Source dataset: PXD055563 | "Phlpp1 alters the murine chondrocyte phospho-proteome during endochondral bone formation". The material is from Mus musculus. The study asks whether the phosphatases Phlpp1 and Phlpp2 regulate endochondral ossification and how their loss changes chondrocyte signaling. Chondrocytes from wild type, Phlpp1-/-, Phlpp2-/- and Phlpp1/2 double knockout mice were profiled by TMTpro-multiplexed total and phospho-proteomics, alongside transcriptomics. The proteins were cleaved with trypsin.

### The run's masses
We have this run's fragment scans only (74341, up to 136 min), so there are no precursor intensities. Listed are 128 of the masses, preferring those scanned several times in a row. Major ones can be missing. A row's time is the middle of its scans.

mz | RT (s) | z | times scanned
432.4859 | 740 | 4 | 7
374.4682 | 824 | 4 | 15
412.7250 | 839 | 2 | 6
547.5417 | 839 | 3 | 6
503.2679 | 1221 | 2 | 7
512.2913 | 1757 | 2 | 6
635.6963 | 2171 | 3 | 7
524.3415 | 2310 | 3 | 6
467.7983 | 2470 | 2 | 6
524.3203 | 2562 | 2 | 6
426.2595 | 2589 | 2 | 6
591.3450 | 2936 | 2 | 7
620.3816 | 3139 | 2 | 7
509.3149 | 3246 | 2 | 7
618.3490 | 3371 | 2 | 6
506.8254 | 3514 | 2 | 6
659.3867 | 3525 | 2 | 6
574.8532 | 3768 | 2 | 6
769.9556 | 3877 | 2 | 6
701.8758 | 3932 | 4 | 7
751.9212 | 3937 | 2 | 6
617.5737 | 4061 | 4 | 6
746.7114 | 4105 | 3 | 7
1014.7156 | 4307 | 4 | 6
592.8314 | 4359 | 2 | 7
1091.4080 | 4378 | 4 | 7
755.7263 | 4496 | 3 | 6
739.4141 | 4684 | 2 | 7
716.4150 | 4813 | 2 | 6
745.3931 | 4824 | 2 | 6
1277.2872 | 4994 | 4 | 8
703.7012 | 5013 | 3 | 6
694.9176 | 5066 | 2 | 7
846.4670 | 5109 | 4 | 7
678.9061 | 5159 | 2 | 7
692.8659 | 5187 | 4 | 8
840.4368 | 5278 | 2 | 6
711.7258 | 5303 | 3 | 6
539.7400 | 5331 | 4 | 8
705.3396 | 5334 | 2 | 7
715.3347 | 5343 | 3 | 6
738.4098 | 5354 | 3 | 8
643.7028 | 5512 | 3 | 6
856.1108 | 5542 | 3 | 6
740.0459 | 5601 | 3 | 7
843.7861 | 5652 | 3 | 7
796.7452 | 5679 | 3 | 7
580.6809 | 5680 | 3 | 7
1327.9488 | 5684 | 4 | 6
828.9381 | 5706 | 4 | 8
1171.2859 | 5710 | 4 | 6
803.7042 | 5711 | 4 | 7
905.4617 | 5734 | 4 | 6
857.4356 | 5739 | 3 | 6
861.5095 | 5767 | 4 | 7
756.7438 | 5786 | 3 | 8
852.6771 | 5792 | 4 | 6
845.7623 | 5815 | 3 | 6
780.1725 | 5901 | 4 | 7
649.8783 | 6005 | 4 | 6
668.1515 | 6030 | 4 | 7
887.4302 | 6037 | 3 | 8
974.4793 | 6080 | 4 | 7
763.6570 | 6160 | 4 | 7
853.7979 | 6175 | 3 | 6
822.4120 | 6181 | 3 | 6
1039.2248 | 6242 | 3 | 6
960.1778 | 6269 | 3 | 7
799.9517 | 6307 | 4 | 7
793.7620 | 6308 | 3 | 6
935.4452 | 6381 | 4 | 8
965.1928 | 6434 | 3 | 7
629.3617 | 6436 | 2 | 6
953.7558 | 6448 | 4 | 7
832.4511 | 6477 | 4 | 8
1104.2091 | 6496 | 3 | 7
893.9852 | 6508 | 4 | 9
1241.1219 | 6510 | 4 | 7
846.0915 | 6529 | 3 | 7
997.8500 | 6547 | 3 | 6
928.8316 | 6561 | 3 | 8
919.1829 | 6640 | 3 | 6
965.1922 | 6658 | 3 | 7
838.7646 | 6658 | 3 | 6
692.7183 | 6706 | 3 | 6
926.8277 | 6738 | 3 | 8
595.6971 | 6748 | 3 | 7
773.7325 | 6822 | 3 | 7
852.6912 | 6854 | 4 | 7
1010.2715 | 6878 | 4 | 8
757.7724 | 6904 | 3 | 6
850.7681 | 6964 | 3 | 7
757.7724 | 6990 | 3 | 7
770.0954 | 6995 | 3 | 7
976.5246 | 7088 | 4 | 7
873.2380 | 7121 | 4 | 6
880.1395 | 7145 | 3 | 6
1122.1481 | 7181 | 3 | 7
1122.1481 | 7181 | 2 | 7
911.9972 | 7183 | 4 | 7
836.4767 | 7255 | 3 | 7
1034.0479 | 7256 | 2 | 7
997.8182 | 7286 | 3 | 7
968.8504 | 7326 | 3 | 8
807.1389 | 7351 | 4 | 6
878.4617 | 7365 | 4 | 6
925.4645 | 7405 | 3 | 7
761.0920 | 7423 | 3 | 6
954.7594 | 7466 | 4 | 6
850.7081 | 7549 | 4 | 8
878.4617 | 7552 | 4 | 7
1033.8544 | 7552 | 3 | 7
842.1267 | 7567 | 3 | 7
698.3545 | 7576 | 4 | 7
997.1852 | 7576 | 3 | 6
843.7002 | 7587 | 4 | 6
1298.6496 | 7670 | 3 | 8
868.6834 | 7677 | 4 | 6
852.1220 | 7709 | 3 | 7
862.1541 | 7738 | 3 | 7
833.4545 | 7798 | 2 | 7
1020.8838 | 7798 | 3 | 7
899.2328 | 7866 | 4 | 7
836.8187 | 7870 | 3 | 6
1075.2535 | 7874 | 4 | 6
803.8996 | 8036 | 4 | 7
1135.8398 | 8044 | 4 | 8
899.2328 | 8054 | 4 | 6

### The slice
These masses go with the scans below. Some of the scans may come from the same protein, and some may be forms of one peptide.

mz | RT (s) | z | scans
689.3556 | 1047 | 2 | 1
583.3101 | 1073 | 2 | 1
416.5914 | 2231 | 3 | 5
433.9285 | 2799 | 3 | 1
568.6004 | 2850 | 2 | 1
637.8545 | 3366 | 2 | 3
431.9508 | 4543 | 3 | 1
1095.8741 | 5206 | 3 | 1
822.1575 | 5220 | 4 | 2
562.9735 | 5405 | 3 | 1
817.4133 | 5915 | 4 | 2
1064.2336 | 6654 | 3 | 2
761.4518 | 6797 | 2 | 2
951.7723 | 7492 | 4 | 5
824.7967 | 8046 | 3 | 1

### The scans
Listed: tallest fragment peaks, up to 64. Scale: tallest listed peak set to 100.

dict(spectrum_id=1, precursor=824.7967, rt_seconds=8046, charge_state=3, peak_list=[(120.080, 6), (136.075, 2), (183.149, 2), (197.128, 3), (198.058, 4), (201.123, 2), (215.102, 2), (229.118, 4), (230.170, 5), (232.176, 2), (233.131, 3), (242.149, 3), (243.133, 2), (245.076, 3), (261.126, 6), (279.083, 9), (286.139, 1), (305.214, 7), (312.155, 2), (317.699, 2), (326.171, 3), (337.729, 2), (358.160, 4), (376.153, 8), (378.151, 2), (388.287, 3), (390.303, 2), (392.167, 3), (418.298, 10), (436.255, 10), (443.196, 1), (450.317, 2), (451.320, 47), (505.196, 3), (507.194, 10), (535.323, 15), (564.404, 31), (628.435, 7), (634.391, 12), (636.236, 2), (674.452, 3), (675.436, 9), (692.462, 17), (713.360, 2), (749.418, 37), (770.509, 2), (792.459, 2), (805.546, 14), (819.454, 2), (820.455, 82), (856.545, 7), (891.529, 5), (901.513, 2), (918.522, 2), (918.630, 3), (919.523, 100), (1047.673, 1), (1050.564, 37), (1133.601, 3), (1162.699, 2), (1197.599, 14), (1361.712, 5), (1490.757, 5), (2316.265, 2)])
Top hit: [+304.2071]-MVVDAVMM[+15.9949]LDELLQLK[+304.2071], 98%
Peak labels:
mz,ion
201.123,internal LD-CO
215.102,internal VD
229.118,internal LD
233.131,internal M[+15.9949]L-CO
242.149,internal LQ
243.133,internal EL
245.076,internal DE
261.126,internal M[+15.9949]L
279.083,internal MM[+15.9949]
286.139,internal VDA
305.214,tag ion
358.160,internal LDE
376.153,internal M[+15.9949]LD
378.151,internal VMM[+15.9949]
392.167,internal MM[+15.9949]L
436.255,b1
451.320,y1
505.196,internal M[+15.9949]LDE
507.194,internal MM[+15.9949]LD
535.323,b2
564.404,y2
634.391,b3
674.452,y3-H2O
675.436,y3-NH3
692.462,y3
749.418,b4
792.459,a5
805.546,y4
820.455,b5
891.529,a6
901.513,b6-H2O
918.630,y5
919.523,b6
1047.673,y6
1050.564,b7
1133.601,b8-CH4SO
1162.699,y7
1197.599,b8
1361.712,b10-CH4SO
1490.757,b11-CH4SO

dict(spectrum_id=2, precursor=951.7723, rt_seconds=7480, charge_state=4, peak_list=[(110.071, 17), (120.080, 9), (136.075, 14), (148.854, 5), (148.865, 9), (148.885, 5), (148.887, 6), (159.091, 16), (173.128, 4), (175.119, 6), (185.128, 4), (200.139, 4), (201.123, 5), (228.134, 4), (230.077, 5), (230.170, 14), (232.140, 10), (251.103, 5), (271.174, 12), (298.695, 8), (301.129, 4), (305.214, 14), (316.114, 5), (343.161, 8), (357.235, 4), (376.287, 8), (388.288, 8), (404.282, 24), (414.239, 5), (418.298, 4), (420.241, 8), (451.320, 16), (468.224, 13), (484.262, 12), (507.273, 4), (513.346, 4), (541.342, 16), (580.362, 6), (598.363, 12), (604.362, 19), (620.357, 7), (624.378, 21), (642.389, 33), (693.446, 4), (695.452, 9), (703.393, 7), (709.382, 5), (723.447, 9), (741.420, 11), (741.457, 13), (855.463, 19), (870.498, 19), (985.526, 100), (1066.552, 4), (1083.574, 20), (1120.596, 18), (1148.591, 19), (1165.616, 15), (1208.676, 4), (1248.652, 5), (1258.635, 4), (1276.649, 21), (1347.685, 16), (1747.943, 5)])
Top hit: [+304.2071]-VHTVEDYQAIVDAEWNILYDK[+304.2071]LEK[+304.2071], 99%
Peak labels:
mz,ion
110.071,H immonium
136.075,Y immonium
159.091,W immonium
173.128,internal TV-CO
185.128,internal AI
200.139,internal NI-CO
201.123,internal TV
228.134,internal NI
271.174,b2++
301.129,internal WN
305.214,tag ion
316.114,internal DAE
376.287,a1
404.282,b1
451.320,y1
484.262,b6-H2O++
513.346,a2
541.342,b2
580.362,y2
624.378,b3-H2O
642.389,b3
693.446,y3
723.447,b4-H2O
741.457,b4
870.498,b5
985.526,b6
1120.596,a7
1148.591,b7
1248.652,a8
1258.635,b8-H2O
1276.649,b8
1347.685,b9

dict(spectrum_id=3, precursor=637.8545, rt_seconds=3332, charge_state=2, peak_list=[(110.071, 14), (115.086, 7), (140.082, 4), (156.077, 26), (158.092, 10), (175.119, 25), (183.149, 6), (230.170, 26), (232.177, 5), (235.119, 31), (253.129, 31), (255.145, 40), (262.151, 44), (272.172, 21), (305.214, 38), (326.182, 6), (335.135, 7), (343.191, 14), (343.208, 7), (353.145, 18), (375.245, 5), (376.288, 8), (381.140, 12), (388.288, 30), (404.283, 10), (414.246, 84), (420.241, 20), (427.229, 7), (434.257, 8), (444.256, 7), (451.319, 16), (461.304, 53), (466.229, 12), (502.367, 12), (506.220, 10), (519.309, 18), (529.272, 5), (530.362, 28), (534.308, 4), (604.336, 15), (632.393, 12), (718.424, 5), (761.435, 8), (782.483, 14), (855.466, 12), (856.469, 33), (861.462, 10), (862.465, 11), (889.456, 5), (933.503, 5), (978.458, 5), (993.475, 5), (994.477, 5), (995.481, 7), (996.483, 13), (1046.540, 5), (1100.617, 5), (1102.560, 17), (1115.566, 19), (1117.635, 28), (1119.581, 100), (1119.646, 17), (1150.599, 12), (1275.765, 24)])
Top hit: [+304.2071]-DVLNDAAPR, 99%
Peak labels:
mz,ion
158.092,y1-NH3
175.119,y1
255.145,y2-NH3
272.172,y2
305.214,tag ion
326.182,y3-NH3
343.208,y3
414.246,y4
420.241,b1
519.309,b2
529.272,y5
632.393,b3
855.466,y8
861.462,b5

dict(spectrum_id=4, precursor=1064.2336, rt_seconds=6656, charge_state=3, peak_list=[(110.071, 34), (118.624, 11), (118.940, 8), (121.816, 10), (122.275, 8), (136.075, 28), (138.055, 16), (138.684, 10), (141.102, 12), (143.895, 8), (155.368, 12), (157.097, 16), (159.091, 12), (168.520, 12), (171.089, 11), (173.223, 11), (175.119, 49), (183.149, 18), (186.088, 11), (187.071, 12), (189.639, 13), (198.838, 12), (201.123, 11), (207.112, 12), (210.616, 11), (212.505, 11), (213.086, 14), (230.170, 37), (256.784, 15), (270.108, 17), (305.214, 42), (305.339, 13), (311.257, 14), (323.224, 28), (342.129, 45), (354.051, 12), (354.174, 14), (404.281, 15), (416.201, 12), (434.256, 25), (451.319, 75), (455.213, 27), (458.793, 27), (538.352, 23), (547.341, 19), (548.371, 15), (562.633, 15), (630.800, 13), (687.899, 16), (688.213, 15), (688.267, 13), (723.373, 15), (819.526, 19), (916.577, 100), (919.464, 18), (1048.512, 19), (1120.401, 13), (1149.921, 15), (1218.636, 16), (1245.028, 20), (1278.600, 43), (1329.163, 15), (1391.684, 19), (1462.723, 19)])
Top hit: [+304.2071]-ELGEGEETELASPEDLLSAPPALSK[+304.2071], 90%
Peak labels:
mz,ion
305.214,tag ion
342.129,internal PED
434.256,b1
451.319,y1
455.213,internal PEDL
458.793,y6++
538.352,y2
547.341,b2
819.526,y5
916.577,y6
919.464,b6
1048.512,b7
1278.600,b9
1391.684,b10
1462.723,b11

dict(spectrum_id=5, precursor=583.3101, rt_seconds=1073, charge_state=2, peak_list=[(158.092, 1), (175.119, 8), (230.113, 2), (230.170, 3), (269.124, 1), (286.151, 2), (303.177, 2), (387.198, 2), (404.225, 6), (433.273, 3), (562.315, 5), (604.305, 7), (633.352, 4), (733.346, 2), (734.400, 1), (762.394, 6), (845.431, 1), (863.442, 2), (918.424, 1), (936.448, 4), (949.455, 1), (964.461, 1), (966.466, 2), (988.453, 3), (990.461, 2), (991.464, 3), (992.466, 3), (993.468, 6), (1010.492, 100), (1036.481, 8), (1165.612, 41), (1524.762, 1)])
Top hit: [+304.2071]-QEAETQR, 99%
Peak labels:
mz,ion
158.092,y1-NH3
175.119,y1
286.151,y2-NH3
303.177,y2
387.198,y3-NH3
404.225,y3
433.273,b1
562.315,b2
604.305,y5
633.352,b3
733.346,y6
734.400,a4
762.394,b4
845.431,b5-H2O
863.442,b5
1165.612,precursor

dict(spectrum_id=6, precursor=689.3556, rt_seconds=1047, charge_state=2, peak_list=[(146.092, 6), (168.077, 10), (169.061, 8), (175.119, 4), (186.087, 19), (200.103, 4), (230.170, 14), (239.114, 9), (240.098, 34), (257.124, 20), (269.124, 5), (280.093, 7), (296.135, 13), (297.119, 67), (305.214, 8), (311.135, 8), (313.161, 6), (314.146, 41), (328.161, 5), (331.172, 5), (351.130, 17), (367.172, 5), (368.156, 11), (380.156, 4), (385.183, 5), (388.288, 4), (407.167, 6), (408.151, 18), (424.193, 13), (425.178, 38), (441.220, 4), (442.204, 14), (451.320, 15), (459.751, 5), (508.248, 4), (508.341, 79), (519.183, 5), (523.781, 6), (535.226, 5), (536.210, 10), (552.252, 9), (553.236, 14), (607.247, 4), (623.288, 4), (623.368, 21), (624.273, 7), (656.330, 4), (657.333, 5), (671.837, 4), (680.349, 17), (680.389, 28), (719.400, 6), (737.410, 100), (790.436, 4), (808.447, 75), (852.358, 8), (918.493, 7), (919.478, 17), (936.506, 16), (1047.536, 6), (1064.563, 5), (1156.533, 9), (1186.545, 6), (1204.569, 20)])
Top hit: QGQQQAGGDGK[+304.2071], 99%
Peak labels:
mz,ion
168.077,b2-H2O
169.061,b2-NH3
186.087,b2
200.103,internal QA
257.124,internal QQ
296.135,b3-H2O
297.119,b3-NH3
305.214,tag ion
314.146,b3
328.161,internal QQA
385.183,internal QQQ
424.193,b4-H2O
425.178,b4-NH3
442.204,b4
451.320,y1
459.751,y7-H2O++
508.341,y2
523.781,y8-H2O++
552.252,b5-H2O
553.236,b5-NH3
623.288,b6-H2O
623.368,y3
624.273,b6-NH3
680.349,precursor-H2O++
680.389,y4
719.400,y5-H2O
737.410,y5
790.436,y6-H2O
808.447,y6
852.358,b9-H2O
918.493,y7-H2O
919.478,y7-NH3
936.506,y7
1047.536,y8-NH3
1064.563,y8

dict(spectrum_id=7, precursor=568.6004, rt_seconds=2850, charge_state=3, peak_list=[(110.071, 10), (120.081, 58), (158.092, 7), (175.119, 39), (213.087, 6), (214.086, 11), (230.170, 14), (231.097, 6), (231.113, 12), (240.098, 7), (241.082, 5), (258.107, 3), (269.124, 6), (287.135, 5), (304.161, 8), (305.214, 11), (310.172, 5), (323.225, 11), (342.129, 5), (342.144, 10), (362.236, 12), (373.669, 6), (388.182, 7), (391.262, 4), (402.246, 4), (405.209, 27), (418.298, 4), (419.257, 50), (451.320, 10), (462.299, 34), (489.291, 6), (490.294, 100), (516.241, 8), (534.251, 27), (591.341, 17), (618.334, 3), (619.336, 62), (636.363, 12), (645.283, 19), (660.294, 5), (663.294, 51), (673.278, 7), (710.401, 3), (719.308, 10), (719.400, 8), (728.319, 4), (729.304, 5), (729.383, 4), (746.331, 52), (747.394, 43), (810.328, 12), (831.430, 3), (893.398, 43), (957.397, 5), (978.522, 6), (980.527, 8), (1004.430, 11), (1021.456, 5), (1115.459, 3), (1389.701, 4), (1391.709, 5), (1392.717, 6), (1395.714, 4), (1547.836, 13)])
Top hit: [+304.2071]-GGAEQFM[+15.9949]EETER, 99%
Peak labels:
mz,ion
120.081,F immonium
158.092,y1-NH3
175.119,y1
213.087,internal ET-H2O
231.097,internal ET
240.098,internal EQ-H2O
258.107,internal EQ
287.135,y2-NH3
304.161,y2
305.214,tag ion
362.236,b1
388.182,y3-NH3
391.262,a2
405.209,y3
419.257,b2
462.299,a3
490.294,b3
516.241,y4-H2O
534.251,y4
591.341,a4
619.336,b4
645.283,y5-H2O
663.294,y5
719.400,a5
729.383,b5-H2O
746.331,y6-CH4SO
747.394,b5
810.328,y6
893.398,y7-CH4SO
957.397,y7
1021.456,y8-CH4SO

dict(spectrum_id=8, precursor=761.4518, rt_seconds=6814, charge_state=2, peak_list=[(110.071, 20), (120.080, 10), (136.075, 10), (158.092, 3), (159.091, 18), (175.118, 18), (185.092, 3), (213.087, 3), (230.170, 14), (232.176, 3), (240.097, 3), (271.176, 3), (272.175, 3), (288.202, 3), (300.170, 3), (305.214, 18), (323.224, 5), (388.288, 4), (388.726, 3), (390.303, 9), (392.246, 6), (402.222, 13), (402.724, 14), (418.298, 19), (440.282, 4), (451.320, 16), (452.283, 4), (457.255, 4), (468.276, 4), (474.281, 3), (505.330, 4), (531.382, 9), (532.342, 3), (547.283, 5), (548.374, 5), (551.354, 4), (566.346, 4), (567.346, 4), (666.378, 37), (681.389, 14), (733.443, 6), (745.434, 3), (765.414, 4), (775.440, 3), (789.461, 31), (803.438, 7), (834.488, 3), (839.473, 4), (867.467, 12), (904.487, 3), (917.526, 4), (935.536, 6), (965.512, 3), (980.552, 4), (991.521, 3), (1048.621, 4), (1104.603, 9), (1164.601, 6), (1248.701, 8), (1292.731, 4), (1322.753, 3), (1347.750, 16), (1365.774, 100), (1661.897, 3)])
Top hit: [+304.2071]-ILSDTTLWLR, 99%
Peak labels:
mz,ion
158.092,y1-NH3
159.091,W immonium
175.118,y1
271.176,y2-NH3
288.202,y2
305.214,tag ion
390.303,a1
418.298,b1
457.255,y3-NH3
474.281,y3
531.382,b2
733.443,b4
789.461,y6
834.488,b5
904.487,y7
917.526,b6-H2O
935.536,b6
991.521,y8
1048.621,b7
1104.603,y9

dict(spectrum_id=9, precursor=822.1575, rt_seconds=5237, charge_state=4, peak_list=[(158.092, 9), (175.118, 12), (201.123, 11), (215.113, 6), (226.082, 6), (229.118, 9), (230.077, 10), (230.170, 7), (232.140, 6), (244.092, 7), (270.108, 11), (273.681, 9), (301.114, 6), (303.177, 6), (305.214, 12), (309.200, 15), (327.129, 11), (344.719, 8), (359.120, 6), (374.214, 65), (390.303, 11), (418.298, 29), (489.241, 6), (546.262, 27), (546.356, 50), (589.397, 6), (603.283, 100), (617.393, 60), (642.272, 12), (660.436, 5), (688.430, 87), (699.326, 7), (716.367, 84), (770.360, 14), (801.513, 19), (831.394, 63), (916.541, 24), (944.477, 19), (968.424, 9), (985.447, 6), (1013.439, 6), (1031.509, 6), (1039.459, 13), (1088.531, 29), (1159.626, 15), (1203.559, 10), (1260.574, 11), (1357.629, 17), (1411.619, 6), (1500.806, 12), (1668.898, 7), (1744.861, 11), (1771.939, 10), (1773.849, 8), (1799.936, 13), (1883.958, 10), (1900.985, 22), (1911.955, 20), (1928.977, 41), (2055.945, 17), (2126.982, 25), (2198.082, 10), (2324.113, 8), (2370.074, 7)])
Top hit: [+304.2071]-LQAALDNEAGGRPAMEPGN[+0.9840]GSLDLGGDAAGR, 99%
Peak labels:
mz,ion
158.092,y1-NH3
175.118,y1
201.123,internal SL
215.113,y2-NH3
226.082,internal NE-H2O
229.118,internal LD
230.077,internal DN
232.140,y2
244.092,internal NE
270.108,internal PGN[+0.9840]
301.114,internal GGDA
303.177,y3
305.214,tag ion
327.129,internal PGN[+0.9840]G
359.120,internal DNE
374.214,y4
390.303,a1
418.298,b1
489.241,y5
546.262,y6
546.356,b2
589.397,a3
603.283,y7
617.393,b3
660.436,a4
688.430,b4
716.367,y8
801.513,b5
831.394,y9
916.541,b6
944.477,y10
1031.509,y11
1088.531,y12
1159.626,b8
1203.559,y13
1260.574,y14
1357.629,y15
1500.806,b12
1668.898,b14
1771.939,a15
1799.936,b15
1900.985,a16
1911.955,b16-NH3
1928.977,b16
2055.945,y22
2126.982,y23
2198.082,b19
2324.113,b21-H2O
2370.074,y25

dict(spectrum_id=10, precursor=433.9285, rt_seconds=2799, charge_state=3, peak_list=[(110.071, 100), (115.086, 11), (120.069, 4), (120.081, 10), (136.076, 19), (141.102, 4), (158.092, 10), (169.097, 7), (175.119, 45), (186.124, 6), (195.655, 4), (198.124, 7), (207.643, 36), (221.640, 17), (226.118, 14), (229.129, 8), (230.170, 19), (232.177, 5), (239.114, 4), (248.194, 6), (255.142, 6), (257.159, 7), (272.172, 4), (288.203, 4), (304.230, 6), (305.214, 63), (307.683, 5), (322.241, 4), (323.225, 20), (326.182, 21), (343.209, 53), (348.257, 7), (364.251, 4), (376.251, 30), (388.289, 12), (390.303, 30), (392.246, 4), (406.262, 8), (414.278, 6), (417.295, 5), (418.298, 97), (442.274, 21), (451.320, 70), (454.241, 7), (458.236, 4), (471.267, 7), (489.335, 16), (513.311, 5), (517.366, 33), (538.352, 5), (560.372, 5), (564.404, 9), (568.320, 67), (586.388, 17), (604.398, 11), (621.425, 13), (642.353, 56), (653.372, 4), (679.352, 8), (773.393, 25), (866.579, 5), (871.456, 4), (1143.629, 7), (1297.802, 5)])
Top hit: [+304.2071]-IVSQPQPAR, 99%
Peak labels:
mz,ion
158.092,y1-NH3
175.119,y1
229.129,y2-NH3
305.214,tag ion
326.182,y3-NH3
343.209,y3
390.303,a1
418.298,b1
454.241,y4-NH3
471.267,y4
517.366,b2
568.320,y5
586.388,b3-H2O
604.398,b3
679.352,y6-NH3

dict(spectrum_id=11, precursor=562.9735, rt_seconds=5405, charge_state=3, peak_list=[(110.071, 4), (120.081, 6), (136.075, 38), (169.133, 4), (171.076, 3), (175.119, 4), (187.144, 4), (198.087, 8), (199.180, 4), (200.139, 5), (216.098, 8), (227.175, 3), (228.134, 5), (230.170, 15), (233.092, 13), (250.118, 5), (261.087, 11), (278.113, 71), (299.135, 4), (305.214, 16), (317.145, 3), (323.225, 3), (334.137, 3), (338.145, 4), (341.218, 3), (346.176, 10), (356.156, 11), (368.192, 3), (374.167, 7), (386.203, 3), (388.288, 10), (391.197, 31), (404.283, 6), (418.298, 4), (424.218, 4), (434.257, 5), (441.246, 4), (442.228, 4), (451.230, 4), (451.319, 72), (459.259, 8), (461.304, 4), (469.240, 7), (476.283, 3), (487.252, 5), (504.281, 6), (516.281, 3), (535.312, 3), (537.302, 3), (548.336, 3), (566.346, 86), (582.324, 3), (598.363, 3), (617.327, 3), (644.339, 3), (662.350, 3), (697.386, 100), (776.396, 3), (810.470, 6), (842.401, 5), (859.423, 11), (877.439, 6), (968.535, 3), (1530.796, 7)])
Top hit: YNILGTNTIMDK[+304.2071], 99%
Peak labels:
mz,ion
136.075,Y immonium
198.087,internal TN-H2O
199.180,internal IL-CO
200.139,internal NI-CO
216.098,internal TN
227.175,internal IL
228.134,internal NI
250.118,a2
261.087,b2-NH3
278.113,b2
299.135,internal TNT-H2O
305.214,tag ion
317.145,internal TNT
341.218,internal NIL
374.167,b3-NH3
386.203,internal LGTN
391.197,b3
451.319,y1
476.283,a4
487.252,b4-NH3
504.281,b4
548.336,y2-H2O
566.346,y2
644.339,b6-H2O
662.350,b6
697.386,y3
776.396,b7
810.470,y4
859.423,b8-H2O
877.439,b8

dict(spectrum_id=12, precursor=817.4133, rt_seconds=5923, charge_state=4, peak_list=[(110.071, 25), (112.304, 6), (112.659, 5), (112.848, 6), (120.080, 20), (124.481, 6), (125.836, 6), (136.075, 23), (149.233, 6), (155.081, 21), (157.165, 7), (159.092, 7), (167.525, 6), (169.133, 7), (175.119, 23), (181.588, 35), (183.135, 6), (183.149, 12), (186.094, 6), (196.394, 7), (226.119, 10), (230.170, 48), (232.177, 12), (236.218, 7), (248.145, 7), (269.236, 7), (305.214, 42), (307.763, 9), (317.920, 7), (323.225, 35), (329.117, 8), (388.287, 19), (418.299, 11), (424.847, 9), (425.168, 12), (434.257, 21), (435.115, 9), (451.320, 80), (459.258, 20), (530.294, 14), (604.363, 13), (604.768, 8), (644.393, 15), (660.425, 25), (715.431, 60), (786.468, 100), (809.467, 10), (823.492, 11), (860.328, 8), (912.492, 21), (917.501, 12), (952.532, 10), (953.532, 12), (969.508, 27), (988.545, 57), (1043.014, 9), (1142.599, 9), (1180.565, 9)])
Top hit: [+304.2071]-PIEAAMAAAAAPGSGNGVGGGGGTAGPGSGAGTLPR, 60%
Peak labels:
mz,ion
175.119,y1
226.119,internal APG
305.214,tag ion
644.393,b3
715.431,b4
786.468,b5
912.492,y10
917.501,b6
969.508,y11
988.545,b7

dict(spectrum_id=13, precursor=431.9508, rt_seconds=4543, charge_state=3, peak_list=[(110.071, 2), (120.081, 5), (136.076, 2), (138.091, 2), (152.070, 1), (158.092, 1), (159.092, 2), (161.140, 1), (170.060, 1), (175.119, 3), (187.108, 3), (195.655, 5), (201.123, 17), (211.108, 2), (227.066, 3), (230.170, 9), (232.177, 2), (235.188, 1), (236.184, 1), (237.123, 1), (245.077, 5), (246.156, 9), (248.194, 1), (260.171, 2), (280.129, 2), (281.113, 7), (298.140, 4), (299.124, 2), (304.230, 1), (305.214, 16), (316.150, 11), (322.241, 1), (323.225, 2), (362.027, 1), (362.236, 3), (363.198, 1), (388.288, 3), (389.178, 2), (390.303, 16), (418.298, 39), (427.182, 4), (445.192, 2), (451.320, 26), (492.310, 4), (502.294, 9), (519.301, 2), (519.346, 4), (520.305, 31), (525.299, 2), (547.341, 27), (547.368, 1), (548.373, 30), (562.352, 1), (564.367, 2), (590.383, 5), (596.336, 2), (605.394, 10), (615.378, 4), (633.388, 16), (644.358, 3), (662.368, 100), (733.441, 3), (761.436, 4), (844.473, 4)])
Top hit: [+304.2071]-LTGIGPK[+304.2071], 95%
Peak labels:
mz,ion
305.214,tag ion
390.303,a1
418.298,b1
451.320,y1
519.346,b2
548.373,y2
605.394,y3

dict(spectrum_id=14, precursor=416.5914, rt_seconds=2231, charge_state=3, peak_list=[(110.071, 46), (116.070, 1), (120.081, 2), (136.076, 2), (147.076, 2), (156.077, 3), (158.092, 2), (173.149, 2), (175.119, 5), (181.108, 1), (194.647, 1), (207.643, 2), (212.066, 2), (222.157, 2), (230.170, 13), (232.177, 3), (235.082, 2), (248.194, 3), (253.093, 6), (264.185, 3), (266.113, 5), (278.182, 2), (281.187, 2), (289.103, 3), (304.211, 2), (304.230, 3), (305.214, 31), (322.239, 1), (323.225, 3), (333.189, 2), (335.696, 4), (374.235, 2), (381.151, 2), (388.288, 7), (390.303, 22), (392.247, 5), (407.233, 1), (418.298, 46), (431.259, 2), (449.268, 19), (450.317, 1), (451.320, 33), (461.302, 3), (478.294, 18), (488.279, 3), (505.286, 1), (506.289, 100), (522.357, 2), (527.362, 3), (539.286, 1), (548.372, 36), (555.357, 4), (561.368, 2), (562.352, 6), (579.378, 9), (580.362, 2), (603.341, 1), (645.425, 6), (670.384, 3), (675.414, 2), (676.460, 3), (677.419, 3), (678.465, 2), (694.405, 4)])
Top hit: [+304.2071]-SGGPPPK[+304.2071], 99%
Peak labels:
mz,ion
305.214,tag ion
392.247,b1
431.259,b2-H2O
449.268,b2
451.320,y1
478.294,a3
488.279,b3-H2O
506.289,b3
548.372,y2
603.341,b4
645.425,y3

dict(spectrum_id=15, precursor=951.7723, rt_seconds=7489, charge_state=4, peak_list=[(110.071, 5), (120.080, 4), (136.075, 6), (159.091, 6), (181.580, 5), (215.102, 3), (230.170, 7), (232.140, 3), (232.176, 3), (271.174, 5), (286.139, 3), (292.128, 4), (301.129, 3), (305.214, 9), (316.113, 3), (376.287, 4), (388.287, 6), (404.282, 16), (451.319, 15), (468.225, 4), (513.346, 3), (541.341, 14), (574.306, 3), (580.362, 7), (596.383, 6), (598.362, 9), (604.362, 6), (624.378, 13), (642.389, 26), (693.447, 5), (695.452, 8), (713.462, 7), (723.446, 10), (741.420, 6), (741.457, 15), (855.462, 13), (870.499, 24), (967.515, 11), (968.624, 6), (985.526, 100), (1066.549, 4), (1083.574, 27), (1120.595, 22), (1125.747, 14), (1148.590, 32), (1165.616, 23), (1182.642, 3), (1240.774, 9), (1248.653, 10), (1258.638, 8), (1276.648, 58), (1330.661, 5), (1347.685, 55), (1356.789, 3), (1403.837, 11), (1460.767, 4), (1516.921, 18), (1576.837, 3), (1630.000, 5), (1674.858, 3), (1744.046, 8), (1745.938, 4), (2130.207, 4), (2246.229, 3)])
Same precursor as scan 2 and at about the same time. The peaks in common include scan 2's b5, b6, b7, b8, b9, y1, y2 and y3.
Top hit: [+304.2071]-VHTVEDYQAIVDAEWNILYDK[+304.2071]LEK[+304.2071], 99%
Peak labels:
mz,ion
110.071,H immonium
136.075,Y immonium
159.091,W immonium
215.102,internal VD
271.174,b2++
286.139,internal VDA
292.128,internal YQ
301.129,internal WN
305.214,tag ion
316.113,internal DAE
376.287,a1
404.282,b1
451.319,y1
513.346,a2
541.341,b2
580.362,y2
624.378,b3-H2O
642.389,b3
693.447,y3
713.462,a4
723.446,b4-H2O
741.457,b4
870.499,b5
967.515,b6-H2O
985.526,b6
1120.595,a7
1125.747,y4
1148.590,b7
1240.774,y5
1248.653,a8
1258.638,b8-H2O
1276.648,b8
1330.661,b9-NH3
1347.685,b9
1403.837,y6
1460.767,b10
1516.921,y7
1630.000,y8
1674.858,b12
1744.046,y9
2130.207,y12

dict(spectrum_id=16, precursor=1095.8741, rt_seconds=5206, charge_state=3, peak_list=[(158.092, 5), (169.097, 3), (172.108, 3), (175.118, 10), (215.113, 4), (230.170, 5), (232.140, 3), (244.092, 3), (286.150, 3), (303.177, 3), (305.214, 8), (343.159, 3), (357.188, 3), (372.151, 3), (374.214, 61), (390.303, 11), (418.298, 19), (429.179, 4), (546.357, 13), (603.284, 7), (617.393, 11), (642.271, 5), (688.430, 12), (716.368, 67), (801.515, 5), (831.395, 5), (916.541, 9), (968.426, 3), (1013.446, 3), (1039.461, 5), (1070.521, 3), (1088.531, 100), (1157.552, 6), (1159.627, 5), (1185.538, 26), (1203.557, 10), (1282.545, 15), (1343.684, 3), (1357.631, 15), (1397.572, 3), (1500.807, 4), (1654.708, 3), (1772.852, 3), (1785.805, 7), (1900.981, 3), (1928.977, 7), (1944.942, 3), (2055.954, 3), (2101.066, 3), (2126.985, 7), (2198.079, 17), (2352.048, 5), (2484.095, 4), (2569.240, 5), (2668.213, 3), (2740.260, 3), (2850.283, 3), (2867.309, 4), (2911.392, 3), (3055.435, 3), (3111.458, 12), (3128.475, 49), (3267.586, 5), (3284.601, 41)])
The same neutral mass as scan 9, at another charge. Shared peaks include that scan's y7, y8, y9, y12, y13, y15, y22 and y23.
Top hit: [+304.2071]-LQAALDNEAGGRPAMEPGN[+0.9840]GSLDLGGDAAGR, 99%
Peak labels:
mz,ion
158.092,y1-NH3
169.097,internal PA
175.118,y1
215.113,y2-NH3
232.140,y2
244.092,internal NE
286.150,y3-NH3
303.177,y3
305.214,tag ion
343.159,internal LDN
357.188,y4-NH3
372.151,internal NEAG
374.214,y4
390.303,a1
418.298,b1
429.179,internal PAME
546.357,b2
603.284,y7
617.393,b3
688.430,b4
716.368,y8
801.515,b5
831.395,y9
916.541,b6
1070.521,y12-H2O
1088.531,y12
1159.627,b8
1185.538,y25++
1203.557,y13
1357.631,y15
1500.807,b12
1785.805,y19
1900.981,a16
1928.977,b16
2055.954,y22
2126.985,y23
2198.079,b19
2352.048,y25-H2O
2740.260,y29
2850.283,y30-H2O

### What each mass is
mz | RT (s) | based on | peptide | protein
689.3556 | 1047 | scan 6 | QGQQQAGGDGK[+304.2071] | Hnrnpu
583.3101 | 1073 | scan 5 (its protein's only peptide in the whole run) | [+304.2071]-QEAETQR | Acot11 (rests on one peptide)
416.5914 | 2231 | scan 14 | [+304.2071]-SGGPPPK[+304.2071] | Rbmxl1 (or a close relative)
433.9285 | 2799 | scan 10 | [+304.2071]-IVSQPQPAR | Ccar1
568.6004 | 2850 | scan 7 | [+304.2071]-GGAEQFM[+15.9949]EETER | Cct7
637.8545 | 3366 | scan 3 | [+304.2071]-DVLNDAAPR | Qars1
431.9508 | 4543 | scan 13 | [+304.2071]-LTGIGPK[+304.2071] | Camsap2
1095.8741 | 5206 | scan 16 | [+304.2071]-LQAALDNEAGGRPAMEPGN[+0.9840]GSLDLGGDAAGR | Hnrnpu
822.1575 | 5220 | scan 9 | [+304.2071]-LQAALDNEAGGRPAMEPGN[+0.9840]GSLDLGGDAAGR | Hnrnpu
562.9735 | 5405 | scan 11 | YNILGTNTIMDK[+304.2071] | Hnrnpu
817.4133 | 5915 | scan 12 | [+304.2071]-PIEAAMAAAAAPGSGNGVGGGGGTAGPGSGAGTLPR (uncertain) | Tomm70, if the peptide is right
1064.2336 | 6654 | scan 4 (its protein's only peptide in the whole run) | [+304.2071]-ELGEGEETELASPEDLLSAPPALSK[+304.2071] | Retreg2 (rests on one peptide)
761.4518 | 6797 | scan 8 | [+304.2071]-ILSDTTLWLR | Pdxdc1
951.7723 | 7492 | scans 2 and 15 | [+304.2071]-VHTVEDYQAIVDAEWNILYDK[+304.2071]LEK[+304.2071] | Cct7
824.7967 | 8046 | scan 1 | [+304.2071]-MVVDAVMM[+15.9949]LDELLQLK[+304.2071] | Cct7

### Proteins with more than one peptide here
- Scans 1, 2, 7 and 15: 3 peptides of T-complex protein 1 subunit eta (Cct7, P80313). These scans cover residues 178-193, 257-280 and 376-387 of its 544 residues.
- Scans 6, 9, 11 and 16: 3 peptides of Heterogeneous nuclear ribonucleoprotein U (Hnrnpu, Q8VEK3). These scans cover residues 38-68, 200-210 and 501-512 of its 800 residues.